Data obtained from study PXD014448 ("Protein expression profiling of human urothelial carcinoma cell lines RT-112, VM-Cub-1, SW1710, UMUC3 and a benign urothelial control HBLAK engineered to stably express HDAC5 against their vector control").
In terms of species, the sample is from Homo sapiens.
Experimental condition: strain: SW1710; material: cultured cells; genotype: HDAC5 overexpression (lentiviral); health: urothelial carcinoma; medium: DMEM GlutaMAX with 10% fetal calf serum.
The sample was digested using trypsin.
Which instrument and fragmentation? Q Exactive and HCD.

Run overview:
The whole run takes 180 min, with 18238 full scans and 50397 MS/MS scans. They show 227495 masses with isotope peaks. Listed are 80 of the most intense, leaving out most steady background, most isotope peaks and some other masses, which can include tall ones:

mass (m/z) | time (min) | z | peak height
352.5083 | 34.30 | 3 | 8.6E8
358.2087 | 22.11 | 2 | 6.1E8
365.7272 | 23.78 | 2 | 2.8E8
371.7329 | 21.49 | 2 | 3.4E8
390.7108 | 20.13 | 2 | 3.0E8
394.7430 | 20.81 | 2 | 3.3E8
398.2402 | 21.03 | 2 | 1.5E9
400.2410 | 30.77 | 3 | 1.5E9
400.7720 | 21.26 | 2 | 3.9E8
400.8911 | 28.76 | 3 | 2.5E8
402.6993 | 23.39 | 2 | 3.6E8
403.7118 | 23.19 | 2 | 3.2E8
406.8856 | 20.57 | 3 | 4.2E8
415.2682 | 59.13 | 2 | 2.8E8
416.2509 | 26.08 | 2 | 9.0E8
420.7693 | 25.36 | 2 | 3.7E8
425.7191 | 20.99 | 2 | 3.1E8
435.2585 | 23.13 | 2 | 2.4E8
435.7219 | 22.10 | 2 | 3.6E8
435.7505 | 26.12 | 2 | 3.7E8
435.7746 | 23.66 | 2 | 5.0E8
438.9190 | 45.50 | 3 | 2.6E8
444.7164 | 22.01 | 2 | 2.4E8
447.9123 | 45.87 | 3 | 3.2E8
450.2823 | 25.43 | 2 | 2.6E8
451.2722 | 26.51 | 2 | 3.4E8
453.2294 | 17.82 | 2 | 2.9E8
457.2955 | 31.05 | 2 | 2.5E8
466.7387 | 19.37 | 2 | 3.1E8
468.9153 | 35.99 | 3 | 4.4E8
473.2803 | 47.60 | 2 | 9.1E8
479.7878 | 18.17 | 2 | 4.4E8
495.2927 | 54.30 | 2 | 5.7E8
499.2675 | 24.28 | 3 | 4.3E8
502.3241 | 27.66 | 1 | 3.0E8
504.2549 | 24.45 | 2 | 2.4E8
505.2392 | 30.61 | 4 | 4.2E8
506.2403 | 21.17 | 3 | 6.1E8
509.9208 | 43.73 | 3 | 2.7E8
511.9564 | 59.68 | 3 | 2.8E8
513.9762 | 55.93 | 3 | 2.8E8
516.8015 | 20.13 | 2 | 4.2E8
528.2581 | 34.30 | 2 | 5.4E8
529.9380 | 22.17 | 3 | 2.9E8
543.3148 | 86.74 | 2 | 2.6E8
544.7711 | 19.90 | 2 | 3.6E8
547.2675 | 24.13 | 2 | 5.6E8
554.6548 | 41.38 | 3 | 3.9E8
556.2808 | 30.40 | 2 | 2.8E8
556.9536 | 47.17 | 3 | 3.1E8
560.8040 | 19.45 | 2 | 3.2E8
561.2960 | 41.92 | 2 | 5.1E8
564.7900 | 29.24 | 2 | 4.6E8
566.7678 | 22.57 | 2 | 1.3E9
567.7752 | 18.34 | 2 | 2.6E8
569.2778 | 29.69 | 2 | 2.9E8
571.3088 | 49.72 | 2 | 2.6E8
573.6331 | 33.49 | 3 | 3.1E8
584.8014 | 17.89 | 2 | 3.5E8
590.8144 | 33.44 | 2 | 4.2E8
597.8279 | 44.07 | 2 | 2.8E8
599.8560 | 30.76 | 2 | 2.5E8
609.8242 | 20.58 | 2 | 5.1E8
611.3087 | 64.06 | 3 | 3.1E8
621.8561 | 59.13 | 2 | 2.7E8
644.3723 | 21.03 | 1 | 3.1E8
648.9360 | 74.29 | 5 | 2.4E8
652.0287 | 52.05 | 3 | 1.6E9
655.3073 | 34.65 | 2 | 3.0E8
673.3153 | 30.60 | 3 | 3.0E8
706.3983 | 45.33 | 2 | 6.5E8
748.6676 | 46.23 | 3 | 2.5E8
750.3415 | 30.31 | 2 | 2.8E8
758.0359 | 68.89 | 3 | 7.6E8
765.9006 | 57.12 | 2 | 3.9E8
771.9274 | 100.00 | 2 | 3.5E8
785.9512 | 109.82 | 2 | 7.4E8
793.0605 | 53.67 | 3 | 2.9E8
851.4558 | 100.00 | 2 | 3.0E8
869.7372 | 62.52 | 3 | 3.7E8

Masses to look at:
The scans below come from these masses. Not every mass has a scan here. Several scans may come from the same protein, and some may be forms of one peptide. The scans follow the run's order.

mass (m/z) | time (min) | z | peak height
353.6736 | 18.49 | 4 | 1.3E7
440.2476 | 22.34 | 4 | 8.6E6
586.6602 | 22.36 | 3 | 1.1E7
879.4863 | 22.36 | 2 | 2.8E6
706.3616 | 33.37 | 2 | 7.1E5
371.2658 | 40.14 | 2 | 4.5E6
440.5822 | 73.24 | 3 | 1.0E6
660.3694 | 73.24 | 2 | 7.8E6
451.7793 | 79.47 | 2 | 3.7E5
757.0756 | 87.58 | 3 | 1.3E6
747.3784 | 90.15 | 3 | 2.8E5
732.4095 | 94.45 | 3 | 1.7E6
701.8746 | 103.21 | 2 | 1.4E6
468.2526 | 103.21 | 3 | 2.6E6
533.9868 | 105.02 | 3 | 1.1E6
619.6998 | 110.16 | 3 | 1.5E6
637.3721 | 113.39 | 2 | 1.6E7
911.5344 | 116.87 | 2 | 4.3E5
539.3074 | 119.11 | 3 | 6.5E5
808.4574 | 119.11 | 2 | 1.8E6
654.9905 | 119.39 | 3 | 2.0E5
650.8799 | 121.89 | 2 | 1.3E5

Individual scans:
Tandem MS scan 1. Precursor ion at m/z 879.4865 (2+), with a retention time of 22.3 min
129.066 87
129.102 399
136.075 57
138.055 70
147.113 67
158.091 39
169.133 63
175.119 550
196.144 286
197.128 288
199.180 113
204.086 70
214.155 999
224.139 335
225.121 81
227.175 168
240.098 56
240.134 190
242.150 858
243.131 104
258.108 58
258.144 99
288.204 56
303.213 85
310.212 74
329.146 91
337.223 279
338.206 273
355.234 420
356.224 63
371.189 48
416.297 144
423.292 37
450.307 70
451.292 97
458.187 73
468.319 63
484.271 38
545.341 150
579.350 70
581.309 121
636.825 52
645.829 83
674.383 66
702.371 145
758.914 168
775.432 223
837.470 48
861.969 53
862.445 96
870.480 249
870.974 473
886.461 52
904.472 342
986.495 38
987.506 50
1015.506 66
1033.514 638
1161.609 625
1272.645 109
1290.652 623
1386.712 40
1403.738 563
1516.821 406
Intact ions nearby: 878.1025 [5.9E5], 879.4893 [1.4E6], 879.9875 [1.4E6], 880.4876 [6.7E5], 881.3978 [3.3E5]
Best hit: QIILEKEETEELKR, probability 0.99
Peak assignments: {"158.091": "y1-NH3+", "175.119": "y1+", "199.180": "internal II-CO", "214.155": "a2+", "224.139": "b2-H2O+", "225.121": "b2-NH3+", "227.175": "internal II", "240.134": "internal EK-H2O", "242.150": "b2+", "258.144": "internal EK", "303.213": "y2+", "337.223": "b3-H2O+", "338.206": "b3-NH3+", "355.234": "b3+", "416.297": "y3+", "450.307": "b4-H2O+", "451.292": "b4-NH3+", "468.319": "b4+", "545.341": "y4+", "579.350": "b5-H2O+", "581.309": "y9++", "636.825": "y10-H2O++", "645.829": "y10++", "674.383": "y5+", "702.371": "y11++", "758.914": "y12++", "775.432": "y6+", "837.470": "b7-NH3+", "870.480": "precursor-H2O++", "870.974": "precursor-NH3++", "886.461": "y7-H2O+", "904.472": "y7+", "1015.506": "y8-H2O+", "1033.514": "y8+", "1161.609": "y9+", "1272.645": "y10-H2O+", "1290.652": "y10+", "1386.712": "y11-NH3+", "1403.738": "y11+", "1516.821": "y12+"}

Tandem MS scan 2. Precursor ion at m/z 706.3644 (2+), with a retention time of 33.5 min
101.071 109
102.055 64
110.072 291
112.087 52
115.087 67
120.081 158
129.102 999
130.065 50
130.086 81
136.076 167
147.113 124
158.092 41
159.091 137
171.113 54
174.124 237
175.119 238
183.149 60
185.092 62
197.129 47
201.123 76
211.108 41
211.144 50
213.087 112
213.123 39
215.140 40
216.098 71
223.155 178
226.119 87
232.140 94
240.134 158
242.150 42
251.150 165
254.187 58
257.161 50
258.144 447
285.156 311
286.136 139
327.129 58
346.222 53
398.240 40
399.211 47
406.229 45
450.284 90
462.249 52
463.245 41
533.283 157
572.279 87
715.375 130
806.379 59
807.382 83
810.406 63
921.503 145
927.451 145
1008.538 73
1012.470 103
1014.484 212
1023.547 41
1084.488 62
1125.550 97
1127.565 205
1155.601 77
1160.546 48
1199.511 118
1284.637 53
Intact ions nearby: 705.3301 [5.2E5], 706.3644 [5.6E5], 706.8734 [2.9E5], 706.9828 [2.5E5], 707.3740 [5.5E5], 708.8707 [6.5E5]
Best hit: [Carbamidomethyl]-VQISPDSGGLPER, probability 0.40
Peak assignments: {"101.071": "immonium Q", "102.055": "immonium E", "112.087": "immonium R-NH3", "129.102": "a1+", "158.092": "y1-NH3+", "175.119": "y1+", "257.161": "a2+", "285.156": "b2+", "398.240": "b3+", "715.375": "y7+", "927.451": "y9+", "1014.484": "y10+", "1127.565": "y11+"}

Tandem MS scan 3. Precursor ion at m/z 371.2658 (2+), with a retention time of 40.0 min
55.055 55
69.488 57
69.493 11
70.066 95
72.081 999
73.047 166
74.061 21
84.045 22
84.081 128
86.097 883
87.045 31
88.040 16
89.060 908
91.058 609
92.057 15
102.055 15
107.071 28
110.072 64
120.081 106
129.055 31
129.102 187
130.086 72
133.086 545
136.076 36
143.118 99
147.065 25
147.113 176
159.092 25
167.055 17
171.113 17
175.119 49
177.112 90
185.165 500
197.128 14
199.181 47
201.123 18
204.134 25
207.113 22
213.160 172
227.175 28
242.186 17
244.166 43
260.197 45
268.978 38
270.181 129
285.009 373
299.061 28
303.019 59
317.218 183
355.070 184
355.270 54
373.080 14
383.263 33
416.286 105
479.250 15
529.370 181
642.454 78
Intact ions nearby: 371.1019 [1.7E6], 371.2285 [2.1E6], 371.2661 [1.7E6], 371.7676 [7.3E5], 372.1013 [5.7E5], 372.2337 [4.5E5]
Best hit: VLLVGLK, probability 0.99
Peak assignments: {"72.081": "immonium V", "84.081": "immonium K-NH3", "86.097": "immonium L/I", "129.102": "y1-H2O+", "130.086": "y1-NH3+", "143.118": "internal GL-CO", "147.113": "y1+", "171.113": "internal GL", "185.165": "a2+", "199.181": "internal LL-CO", "213.160": "b2+", "227.175": "internal LL", "242.186": "y2-H2O+", "260.197": "y2+", "270.181": "internal LVG", "317.218": "y3+", "383.263": "internal LLVG", "416.286": "y4+", "529.370": "y5+", "642.454": "y6+"}

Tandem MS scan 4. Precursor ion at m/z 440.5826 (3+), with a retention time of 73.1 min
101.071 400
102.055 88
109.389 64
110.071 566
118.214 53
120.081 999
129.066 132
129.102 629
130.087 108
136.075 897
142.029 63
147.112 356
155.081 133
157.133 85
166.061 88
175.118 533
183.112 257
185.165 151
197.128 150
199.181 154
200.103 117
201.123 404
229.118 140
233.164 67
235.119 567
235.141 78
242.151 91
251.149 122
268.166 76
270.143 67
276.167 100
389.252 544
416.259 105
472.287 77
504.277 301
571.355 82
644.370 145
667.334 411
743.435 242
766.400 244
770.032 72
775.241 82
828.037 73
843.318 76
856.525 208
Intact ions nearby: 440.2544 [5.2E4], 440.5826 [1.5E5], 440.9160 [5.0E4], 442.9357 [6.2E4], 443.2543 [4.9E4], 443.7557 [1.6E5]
Best hit: GAAGALLVYDITR, probability 0.99
Peak assignments: {"101.071": "a2+", "129.066": "b2+", "136.075": "immonium Y", "175.118": "y1+", "200.103": "b3+", "242.151": "internal GAL", "276.167": "y2+", "389.252": "y3+", "504.277": "y4+", "667.334": "y5+", "766.400": "y6+"}

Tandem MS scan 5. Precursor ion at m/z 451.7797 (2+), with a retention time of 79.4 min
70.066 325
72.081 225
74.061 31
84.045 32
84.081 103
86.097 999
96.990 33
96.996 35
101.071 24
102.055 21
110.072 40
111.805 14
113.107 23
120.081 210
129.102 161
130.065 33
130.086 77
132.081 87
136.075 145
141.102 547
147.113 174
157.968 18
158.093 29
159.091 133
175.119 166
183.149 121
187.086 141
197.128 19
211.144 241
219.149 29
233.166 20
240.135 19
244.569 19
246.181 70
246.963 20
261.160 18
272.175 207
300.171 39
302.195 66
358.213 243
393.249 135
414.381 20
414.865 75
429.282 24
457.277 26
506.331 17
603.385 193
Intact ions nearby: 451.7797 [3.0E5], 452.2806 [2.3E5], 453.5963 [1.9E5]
Best hit: LWPLFVK, probability 0.99
Peak assignments: {"70.066": "immonium P", "72.081": "immonium V", "84.081": "immonium K-NH3", "86.097": "immonium L/I", "120.081": "immonium F", "129.102": "y1-H2O+", "130.086": "y1-NH3+", "147.113": "y1+", "159.091": "immonium W", "183.149": "internal PL-CO", "211.144": "internal PL", "233.166": "internal LF-CO", "246.181": "y2+", "261.160": "internal LF", "272.175": "a2+", "300.171": "b2+", "302.195": "y5++", "358.213": "internal PLF", "393.249": "y3+", "457.277": "internal PLFV", "506.331": "y4+", "603.385": "y5+"}

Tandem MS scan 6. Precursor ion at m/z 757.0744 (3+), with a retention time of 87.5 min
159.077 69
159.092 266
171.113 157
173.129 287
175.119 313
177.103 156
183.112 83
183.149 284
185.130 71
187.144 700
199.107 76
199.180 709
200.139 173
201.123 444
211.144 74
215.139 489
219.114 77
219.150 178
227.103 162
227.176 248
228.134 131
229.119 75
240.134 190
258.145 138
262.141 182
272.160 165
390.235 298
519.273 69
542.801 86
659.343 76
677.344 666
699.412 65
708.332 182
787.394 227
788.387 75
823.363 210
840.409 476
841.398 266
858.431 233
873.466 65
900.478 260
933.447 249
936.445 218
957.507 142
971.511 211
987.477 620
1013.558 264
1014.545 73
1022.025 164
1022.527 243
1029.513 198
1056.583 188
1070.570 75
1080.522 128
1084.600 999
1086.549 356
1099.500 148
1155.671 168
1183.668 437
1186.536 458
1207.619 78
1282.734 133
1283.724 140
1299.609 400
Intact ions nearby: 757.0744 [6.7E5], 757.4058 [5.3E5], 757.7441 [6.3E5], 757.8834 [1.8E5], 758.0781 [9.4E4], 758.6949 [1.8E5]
Best hit: IISSDRDLLAVVFYGTEKDK, probability 0.99
Peak assignments: {"159.077": "internal GT", "171.113": "internal AV", "173.129": "internal IS-CO", "183.112": "internal IS-H2O", "185.130": "internal LA", "199.180": "a2+", "201.123": "internal IS", "227.176": "b2+", "229.119": "internal DL", "240.134": "internal EK-H2O", "258.145": "internal EK", "262.141": "y2+", "390.235": "y3+", "519.273": "y4+", "542.801": "b10++", "659.343": "y6-H2O+", "677.344": "y6+", "787.394": "b7+", "840.409": "y7+", "900.478": "b8+", "987.477": "y8+", "1013.558": "b9+", "1022.025": "y18++", "1022.527": "y18++ isotope", "1084.600": "b10+", "1086.549": "y9+", "1155.671": "a11+", "1183.668": "b11+", "1282.734": "b12+"}

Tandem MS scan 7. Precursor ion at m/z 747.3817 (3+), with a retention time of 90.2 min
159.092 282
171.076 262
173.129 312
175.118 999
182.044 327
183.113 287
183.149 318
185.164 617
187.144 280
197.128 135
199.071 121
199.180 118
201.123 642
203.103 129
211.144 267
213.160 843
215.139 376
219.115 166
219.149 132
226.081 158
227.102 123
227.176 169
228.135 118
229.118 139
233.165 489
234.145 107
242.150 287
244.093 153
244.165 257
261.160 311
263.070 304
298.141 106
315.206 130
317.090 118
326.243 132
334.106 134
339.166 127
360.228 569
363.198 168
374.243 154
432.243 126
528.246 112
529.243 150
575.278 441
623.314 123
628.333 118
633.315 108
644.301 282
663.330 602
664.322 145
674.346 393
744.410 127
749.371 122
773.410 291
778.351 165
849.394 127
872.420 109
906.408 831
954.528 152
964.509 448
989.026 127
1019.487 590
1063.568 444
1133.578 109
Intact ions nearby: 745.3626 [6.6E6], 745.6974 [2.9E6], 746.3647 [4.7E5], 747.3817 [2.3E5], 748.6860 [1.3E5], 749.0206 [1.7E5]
Best hit: no confident match

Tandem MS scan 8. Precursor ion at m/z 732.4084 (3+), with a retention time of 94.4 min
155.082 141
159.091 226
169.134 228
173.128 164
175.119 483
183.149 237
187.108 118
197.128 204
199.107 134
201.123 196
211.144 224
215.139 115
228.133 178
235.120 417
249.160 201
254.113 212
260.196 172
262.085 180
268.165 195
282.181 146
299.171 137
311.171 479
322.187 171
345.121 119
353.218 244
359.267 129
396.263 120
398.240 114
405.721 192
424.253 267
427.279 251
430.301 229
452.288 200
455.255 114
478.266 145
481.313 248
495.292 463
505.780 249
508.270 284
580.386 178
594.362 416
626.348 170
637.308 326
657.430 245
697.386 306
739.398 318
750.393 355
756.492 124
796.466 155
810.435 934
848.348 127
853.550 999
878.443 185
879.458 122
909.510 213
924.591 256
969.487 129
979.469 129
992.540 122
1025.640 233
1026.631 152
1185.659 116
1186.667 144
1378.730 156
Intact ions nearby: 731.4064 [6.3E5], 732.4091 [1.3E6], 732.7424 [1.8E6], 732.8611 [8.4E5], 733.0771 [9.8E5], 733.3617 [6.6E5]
Best hit: [Acetyl]-ASEKPLAAVTC[Carbamidomethyl]TAPVNIAVIK, probability 0.99
Peak assignments: {"260.196": "y2+", "268.165": "internal APV", "282.181": "internal PLA", "299.171": "internal NIA", "311.171": "internal PVN", "353.218": "internal PLAA", "359.267": "y3+", "398.240": "internal VNIA", "405.721": "b8++", "424.253": "internal PVNI", "427.279": "y8++", "430.301": "y4+", "452.288": "internal PLAAV", "455.255": "b9++", "495.292": "internal PVNIA", "505.780": "b10++", "594.362": "internal PVNIAV", "657.430": "y6+", "739.398": "b7+", "756.492": "y7+", "810.435": "b8+", "853.550": "y8+", "909.510": "b9+", "924.591": "y9+", "992.540": "b10-H2O+", "1025.640": "y10+", "1185.659": "y11+", "1186.667": "y11+ isotope"}

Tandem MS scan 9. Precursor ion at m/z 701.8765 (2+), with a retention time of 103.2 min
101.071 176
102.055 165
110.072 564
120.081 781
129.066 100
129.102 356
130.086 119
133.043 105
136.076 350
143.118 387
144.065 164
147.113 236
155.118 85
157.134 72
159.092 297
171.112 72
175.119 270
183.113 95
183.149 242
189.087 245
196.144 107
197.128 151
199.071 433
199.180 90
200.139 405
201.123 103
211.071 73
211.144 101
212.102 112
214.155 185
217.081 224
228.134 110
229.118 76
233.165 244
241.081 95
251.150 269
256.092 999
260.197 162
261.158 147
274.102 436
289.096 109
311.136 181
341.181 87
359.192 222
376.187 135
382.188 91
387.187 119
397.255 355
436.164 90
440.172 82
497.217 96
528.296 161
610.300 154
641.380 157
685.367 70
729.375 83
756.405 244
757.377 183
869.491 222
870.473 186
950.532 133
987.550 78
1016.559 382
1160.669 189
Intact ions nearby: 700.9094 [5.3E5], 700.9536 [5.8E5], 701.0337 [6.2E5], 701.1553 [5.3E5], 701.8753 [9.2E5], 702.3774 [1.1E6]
Best hit: DTGIFLDLMHLK, probability 0.99
Peak assignments: {"110.072": "immonium H", "120.081": "immonium F", "129.102": "y1-H2O+", "130.086": "y1-NH3+", "143.118": "internal GI-CO", "147.113": "y1+", "171.112": "internal GI", "189.087": "a2+", "199.071": "b2-H2O+", "201.123": "internal LD-CO", "217.081": "b2+", "229.118": "internal LD", "233.165": "internal IF-CO", "251.150": "internal HL", "256.092": "b3-H2O+", "260.197": "y2+", "261.158": "internal IF", "274.102": "b3+", "359.192": "a4+", "376.187": "internal FLD", "382.188": "internal LMH", "387.187": "b4+", "397.255": "y3+", "497.217": "internal DLMH", "528.296": "y4+", "641.380": "y5+", "756.405": "y6+", "869.491": "y7+", "1016.559": "y8+"}

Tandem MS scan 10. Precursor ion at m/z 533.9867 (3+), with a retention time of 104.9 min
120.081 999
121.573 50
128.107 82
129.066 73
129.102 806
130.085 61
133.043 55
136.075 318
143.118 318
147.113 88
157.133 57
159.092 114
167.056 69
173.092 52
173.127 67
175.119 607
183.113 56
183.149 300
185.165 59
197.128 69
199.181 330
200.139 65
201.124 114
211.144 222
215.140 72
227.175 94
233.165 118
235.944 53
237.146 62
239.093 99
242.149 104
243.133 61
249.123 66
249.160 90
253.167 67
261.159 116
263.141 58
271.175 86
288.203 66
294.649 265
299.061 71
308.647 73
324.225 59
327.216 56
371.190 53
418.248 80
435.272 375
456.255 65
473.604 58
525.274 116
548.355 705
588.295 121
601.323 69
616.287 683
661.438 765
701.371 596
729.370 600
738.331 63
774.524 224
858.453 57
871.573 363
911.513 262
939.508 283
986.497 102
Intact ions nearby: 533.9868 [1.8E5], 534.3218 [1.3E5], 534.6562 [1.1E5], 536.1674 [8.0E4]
Best hit: [Carbamidomethyl]-LREC[Carbamidomethyl]LPLIIFLR, probability 0.70
Peak assignments: {"120.081": "immonium F", "133.043": "immonium C(cam)", "143.118": "a1+", "175.119": "y1+", "183.149": "internal LP-CO", "199.181": "internal LI-CO", "211.144": "internal LP", "227.175": "internal LI", "233.165": "internal IF-CO", "261.159": "internal IF", "271.175": "y2-NH3+", "288.203": "y2+", "308.647": "b4++", "327.216": "b2+", "418.248": "y3-NH3+", "435.272": "y3+", "456.255": "b3+", "548.355": "y4+", "588.295": "a4+", "616.287": "b4+", "661.438": "y5+", "701.371": "a5+", "729.370": "b5+", "774.524": "y6+", "871.573": "y7+", "911.513": "a7+", "939.508": "b7+"}

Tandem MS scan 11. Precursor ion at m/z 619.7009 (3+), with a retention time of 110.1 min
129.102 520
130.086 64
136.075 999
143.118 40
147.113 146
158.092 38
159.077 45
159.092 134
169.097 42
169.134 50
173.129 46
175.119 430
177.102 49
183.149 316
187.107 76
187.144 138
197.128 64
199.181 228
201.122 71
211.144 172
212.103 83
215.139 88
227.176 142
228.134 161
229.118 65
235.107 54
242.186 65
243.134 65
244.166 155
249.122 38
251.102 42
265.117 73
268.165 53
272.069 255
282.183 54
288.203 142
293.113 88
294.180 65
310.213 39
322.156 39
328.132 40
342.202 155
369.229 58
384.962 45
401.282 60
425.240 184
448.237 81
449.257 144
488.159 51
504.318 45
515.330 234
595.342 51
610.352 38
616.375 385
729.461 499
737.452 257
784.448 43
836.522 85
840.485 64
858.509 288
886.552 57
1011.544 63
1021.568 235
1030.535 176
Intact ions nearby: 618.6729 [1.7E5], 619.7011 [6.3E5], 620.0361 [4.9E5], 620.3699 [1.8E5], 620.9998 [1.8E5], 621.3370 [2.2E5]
Best hit: LKAPLVDVYELTNLLR, probability 0.99
Peak assignments: {"136.075": "immonium Y", "158.092": "y1-NH3+", "169.097": "internal AP", "175.119": "y1+", "183.149": "internal PL-CO", "187.144": "internal LT-CO", "197.128": "b4-NH3++", "199.181": "internal LL-CO", "211.144": "internal PL", "215.139": "internal LT", "227.176": "internal LL", "228.134": "internal NL", "242.186": "b2+", "243.134": "internal EL", "265.117": "internal YE-CO", "282.183": "internal APL", "288.203": "y2+", "293.113": "internal YE", "310.213": "internal PLV", "369.229": "b7++", "401.282": "y3+", "425.240": "internal PLVD", "515.330": "y4+", "616.375": "y5+", "729.461": "y6+", "737.452": "b7+", "836.522": "b8+", "840.485": "y7-H2O+", "858.509": "y7+", "1021.568": "y8+"}

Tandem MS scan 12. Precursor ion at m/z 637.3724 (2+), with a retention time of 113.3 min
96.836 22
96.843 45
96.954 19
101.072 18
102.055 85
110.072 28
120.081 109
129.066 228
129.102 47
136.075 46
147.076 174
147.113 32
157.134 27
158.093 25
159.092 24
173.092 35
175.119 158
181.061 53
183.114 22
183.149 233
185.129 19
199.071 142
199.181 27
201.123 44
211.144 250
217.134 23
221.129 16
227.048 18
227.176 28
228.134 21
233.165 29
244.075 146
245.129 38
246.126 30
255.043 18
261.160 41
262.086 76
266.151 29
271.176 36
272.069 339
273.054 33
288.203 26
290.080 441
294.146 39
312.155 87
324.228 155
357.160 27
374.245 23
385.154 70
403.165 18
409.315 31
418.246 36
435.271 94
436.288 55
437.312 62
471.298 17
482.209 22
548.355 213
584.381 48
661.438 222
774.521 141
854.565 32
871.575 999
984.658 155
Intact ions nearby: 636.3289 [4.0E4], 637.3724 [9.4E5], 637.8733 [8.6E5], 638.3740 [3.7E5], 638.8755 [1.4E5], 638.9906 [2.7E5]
Best hit: EC[Carbamidomethyl]LPLIIFLR, probability 0.99
Peak assignments: {"102.055": "a1+", "120.081": "immonium F", "158.093": "y1-NH3+", "175.119": "y1+", "183.149": "internal LP-CO", "199.181": "internal LI-CO", "211.144": "internal LP", "227.176": "internal LI", "233.165": "internal IF-CO", "261.160": "internal IF", "262.086": "a2+", "271.176": "y2-NH3+", "272.069": "b2-H2O+", "288.203": "y2+", "290.080": "b2+", "324.228": "internal LPL", "374.245": "internal IIF", "385.154": "b3-H2O+", "403.165": "b3+", "418.246": "y3-NH3+", "435.271": "y3+", "436.288": "y7++", "437.312": "internal LPLI", "482.209": "b4-H2O+", "548.355": "y4+", "584.381": "internal PLIIF", "661.438": "y5+", "774.521": "y6+", "871.575": "y7+", "984.658": "y8+"}

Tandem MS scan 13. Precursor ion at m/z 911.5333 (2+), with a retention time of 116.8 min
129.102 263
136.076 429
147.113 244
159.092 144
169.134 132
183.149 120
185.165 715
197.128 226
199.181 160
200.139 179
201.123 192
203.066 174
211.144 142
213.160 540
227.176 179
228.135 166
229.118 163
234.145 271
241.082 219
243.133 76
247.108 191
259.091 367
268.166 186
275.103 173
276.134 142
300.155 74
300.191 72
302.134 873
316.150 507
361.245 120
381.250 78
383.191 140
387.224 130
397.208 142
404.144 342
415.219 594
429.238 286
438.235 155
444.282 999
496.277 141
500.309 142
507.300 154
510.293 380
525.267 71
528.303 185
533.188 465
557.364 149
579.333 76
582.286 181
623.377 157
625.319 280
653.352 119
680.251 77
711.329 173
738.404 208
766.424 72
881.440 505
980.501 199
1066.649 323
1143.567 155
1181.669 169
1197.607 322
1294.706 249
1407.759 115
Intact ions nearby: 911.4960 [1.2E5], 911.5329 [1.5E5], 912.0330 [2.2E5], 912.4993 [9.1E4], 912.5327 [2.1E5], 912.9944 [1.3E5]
Best hit: LVSDIIDPVALEIPLSK, probability 0.99
Peak assignments: {"129.102": "y1-H2O+", "147.113": "y1+", "185.165": "a2+", "213.160": "b2+", "234.145": "y2+", "268.166": "internal PVA", "300.191": "b3+", "302.134": "internal VSD", "316.150": "internal SDI", "381.250": "internal PVAL", "383.191": "internal DPVA", "387.224": "a4+", "397.208": "b4-H2O+", "415.219": "b4+", "429.238": "internal SDII", "444.282": "y4+", "500.309": "a5+", "510.293": "b5-H2O+", "528.303": "b5+", "557.364": "y5+", "623.377": "b6-H2O+", "738.404": "b7-H2O+", "1066.649": "y10+", "1181.669": "y11+"}

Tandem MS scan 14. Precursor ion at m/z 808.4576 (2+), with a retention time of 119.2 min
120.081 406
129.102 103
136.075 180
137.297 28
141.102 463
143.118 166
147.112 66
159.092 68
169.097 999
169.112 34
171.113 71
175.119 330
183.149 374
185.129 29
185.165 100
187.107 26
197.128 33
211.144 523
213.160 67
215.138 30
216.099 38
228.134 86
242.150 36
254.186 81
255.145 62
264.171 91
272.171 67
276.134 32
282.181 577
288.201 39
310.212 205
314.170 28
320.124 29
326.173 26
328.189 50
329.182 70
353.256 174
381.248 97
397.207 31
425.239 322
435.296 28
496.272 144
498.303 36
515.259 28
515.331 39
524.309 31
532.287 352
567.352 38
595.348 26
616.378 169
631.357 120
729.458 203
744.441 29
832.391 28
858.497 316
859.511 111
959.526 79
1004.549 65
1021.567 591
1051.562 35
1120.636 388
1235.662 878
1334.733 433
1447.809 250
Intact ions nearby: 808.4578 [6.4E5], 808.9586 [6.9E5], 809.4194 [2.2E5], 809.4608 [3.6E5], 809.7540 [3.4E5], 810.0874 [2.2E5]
Against scan 11, this peptide measures about 241.18 Da lighter. Shared peaks include that scan's y1+, y2+, y4+, y5+, y6+, y7+ and y8+. Moved by the same mass: scan 11's b7+ to 496.272 (b5+ here), b8+ to 595.348 (b6+ here).
Best hit: APLVDVYELTNLLR, probability 0.99
Peak assignments: {"136.075": "immonium Y", "141.102": "a2+", "169.097": "b2+", "175.119": "y1+", "183.149": "internal PL-CO", "185.165": "internal LV-CO", "197.128": "internal LT-H2O", "211.144": "internal PL", "213.160": "internal LV", "215.138": "internal LT", "216.099": "internal TN", "228.134": "internal NL", "254.186": "a3+", "264.171": "b3-H2O+", "282.181": "b3+", "288.201": "y2+", "310.212": "internal PLV", "314.170": "internal VDV", "328.189": "internal LVD", "329.182": "internal LTN", "353.256": "a4+", "381.248": "b4+", "425.239": "internal PLVD", "496.272": "b5+", "498.303": "y4-NH3+", "515.331": "y4+", "524.309": "internal PLVDV", "567.352": "a6+", "595.348": "b6+", "616.378": "y5+", "729.458": "y6+", "858.497": "y7+", "1004.549": "y8-NH3+", "1021.567": "y8+", "1120.636": "y9+", "1235.662": "y10+", "1334.733": "y11+", "1447.809": "y12+"}

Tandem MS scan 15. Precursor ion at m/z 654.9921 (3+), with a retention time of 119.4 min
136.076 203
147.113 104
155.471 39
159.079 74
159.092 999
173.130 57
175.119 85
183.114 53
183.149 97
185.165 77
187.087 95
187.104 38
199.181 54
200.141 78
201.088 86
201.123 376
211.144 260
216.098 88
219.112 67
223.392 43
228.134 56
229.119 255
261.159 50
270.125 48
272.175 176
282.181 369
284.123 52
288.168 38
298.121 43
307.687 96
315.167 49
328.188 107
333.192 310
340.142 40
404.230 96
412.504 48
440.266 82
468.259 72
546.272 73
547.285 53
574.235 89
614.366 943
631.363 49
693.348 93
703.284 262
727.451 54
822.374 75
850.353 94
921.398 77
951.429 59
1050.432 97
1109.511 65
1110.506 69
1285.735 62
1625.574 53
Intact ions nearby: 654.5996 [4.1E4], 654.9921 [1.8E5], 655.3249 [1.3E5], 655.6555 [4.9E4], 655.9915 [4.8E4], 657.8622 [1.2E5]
Best hit: HSYWEFAEWIPLAWK, probability 0.99
Peak assignments: {"136.076": "immonium Y", "147.113": "y1+", "159.092": "immonium W", "183.149": "internal IP-CO", "201.088": "internal AE", "211.144": "internal IP", "219.112": "internal FA", "282.181": "internal PLA", "307.687": "y5++", "333.192": "y2+", "404.230": "y3+", "468.259": "internal PLAW", "574.235": "b4+", "614.366": "y5+", "703.284": "b5+", "727.451": "y6+", "850.353": "b6+", "921.398": "b7+", "1050.432": "b8+"}

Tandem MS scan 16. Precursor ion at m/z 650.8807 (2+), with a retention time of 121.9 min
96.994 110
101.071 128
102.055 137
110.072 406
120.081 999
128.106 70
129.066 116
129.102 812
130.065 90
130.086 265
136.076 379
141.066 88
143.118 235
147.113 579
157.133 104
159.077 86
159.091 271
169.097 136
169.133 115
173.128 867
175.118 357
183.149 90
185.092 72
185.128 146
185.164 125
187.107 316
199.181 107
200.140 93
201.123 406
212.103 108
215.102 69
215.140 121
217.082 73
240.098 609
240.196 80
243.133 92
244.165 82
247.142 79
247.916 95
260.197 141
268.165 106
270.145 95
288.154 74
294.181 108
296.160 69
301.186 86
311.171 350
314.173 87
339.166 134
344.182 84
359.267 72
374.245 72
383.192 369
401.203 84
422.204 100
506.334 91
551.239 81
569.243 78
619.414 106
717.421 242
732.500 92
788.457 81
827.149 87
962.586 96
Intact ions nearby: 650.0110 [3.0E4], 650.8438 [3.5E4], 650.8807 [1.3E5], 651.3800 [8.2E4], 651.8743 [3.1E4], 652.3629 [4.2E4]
Best hit: [Gln->pyro-Glu]-QQVTEIIFVLK, probability 0.99
Peak assignments: {"101.071": "immonium Q", "102.055": "immonium E", "120.081": "immonium F", "129.102": "y1-H2O+", "130.086": "y1-NH3+", "147.113": "y1+", "212.103": "a2+", "240.098": "b2+", "260.197": "y2+", "311.171": "a3+", "339.166": "b3+", "344.182": "internal TEI", "359.267": "y3+", "374.245": "internal IIF", "422.204": "b4-H2O+", "506.334": "y4+", "619.414": "y5+", "732.500": "y6+", "962.586": "y8+"}

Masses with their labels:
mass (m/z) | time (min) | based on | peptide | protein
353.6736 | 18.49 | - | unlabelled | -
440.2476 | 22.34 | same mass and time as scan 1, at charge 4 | QIILEKEETEELKR | XRCC6
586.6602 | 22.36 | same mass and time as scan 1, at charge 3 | QIILEKEETEELKR | XRCC6
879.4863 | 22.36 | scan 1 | QIILEKEETEELKR | XRCC6
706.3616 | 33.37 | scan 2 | [Carbamidomethyl]-VQISPDSGGLPER (only a guess) | KHSRP, if the peptide is right
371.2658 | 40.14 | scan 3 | VLLVGLK | SAE1
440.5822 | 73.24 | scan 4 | GAAGALLVYDITR | RAB2A (or a close relative)
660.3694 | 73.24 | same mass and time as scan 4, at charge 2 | GAAGALLVYDITR | RAB2A (or a close relative)
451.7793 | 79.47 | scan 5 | LWPLFVK | RIF1
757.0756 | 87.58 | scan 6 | IISSDRDLLAVVFYGTEKDK | XRCC6
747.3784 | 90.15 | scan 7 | unlabelled | -
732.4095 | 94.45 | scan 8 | [Acetyl]-ASEKPLAAVTC[Carbamidomethyl]TAPVNIAVIK | MVD
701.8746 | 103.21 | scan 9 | DTGIFLDLMHLK | XRCC6
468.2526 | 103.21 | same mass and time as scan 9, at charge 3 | DTGIFLDLMHLK | XRCC6
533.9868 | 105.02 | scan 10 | [Carbamidomethyl]-LREC[Carbamidomethyl]LPLIIFLR (uncertain) | RPS4X, if the peptide is right
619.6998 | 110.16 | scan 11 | LKAPLVDVYELTNLLR | MALT1
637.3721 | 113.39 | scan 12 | EC[Carbamidomethyl]LPLIIFLR | RPS4X
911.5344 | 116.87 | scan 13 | LVSDIIDPVALEIPLSK | RIF1
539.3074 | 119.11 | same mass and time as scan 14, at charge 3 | APLVDVYELTNLLR | MALT1
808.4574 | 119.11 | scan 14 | APLVDVYELTNLLR | MALT1
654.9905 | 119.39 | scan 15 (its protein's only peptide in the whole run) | HSYWEFAEWIPLAWK | GTF3C2 (rests on one peptide)
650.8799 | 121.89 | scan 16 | [Gln->pyro-Glu]-QQVTEIIFVLK | MON2

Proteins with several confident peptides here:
- Scans 1, 6 and 9: 3 peptides of X-ray repair cross-complementing protein 6 (XRCC6, P12956). These scans cover residues 75-94, 195-206 and 326-339 of its 609 residues.
- Scans 5 and 13: 2 peptides of Telomere-associated protein RIF1 (RIF1, Q5UIP0). These scans cover residues 252-258 and 2399-2415 of its 2472 residues.
- Scans 11 and 14: 2 peptides of Mucosa-associated lymphoid tissue lymphoma translocation protein 1 (MALT1, Q9UDY8). These scans cover residues 359-374 of its 824 residues.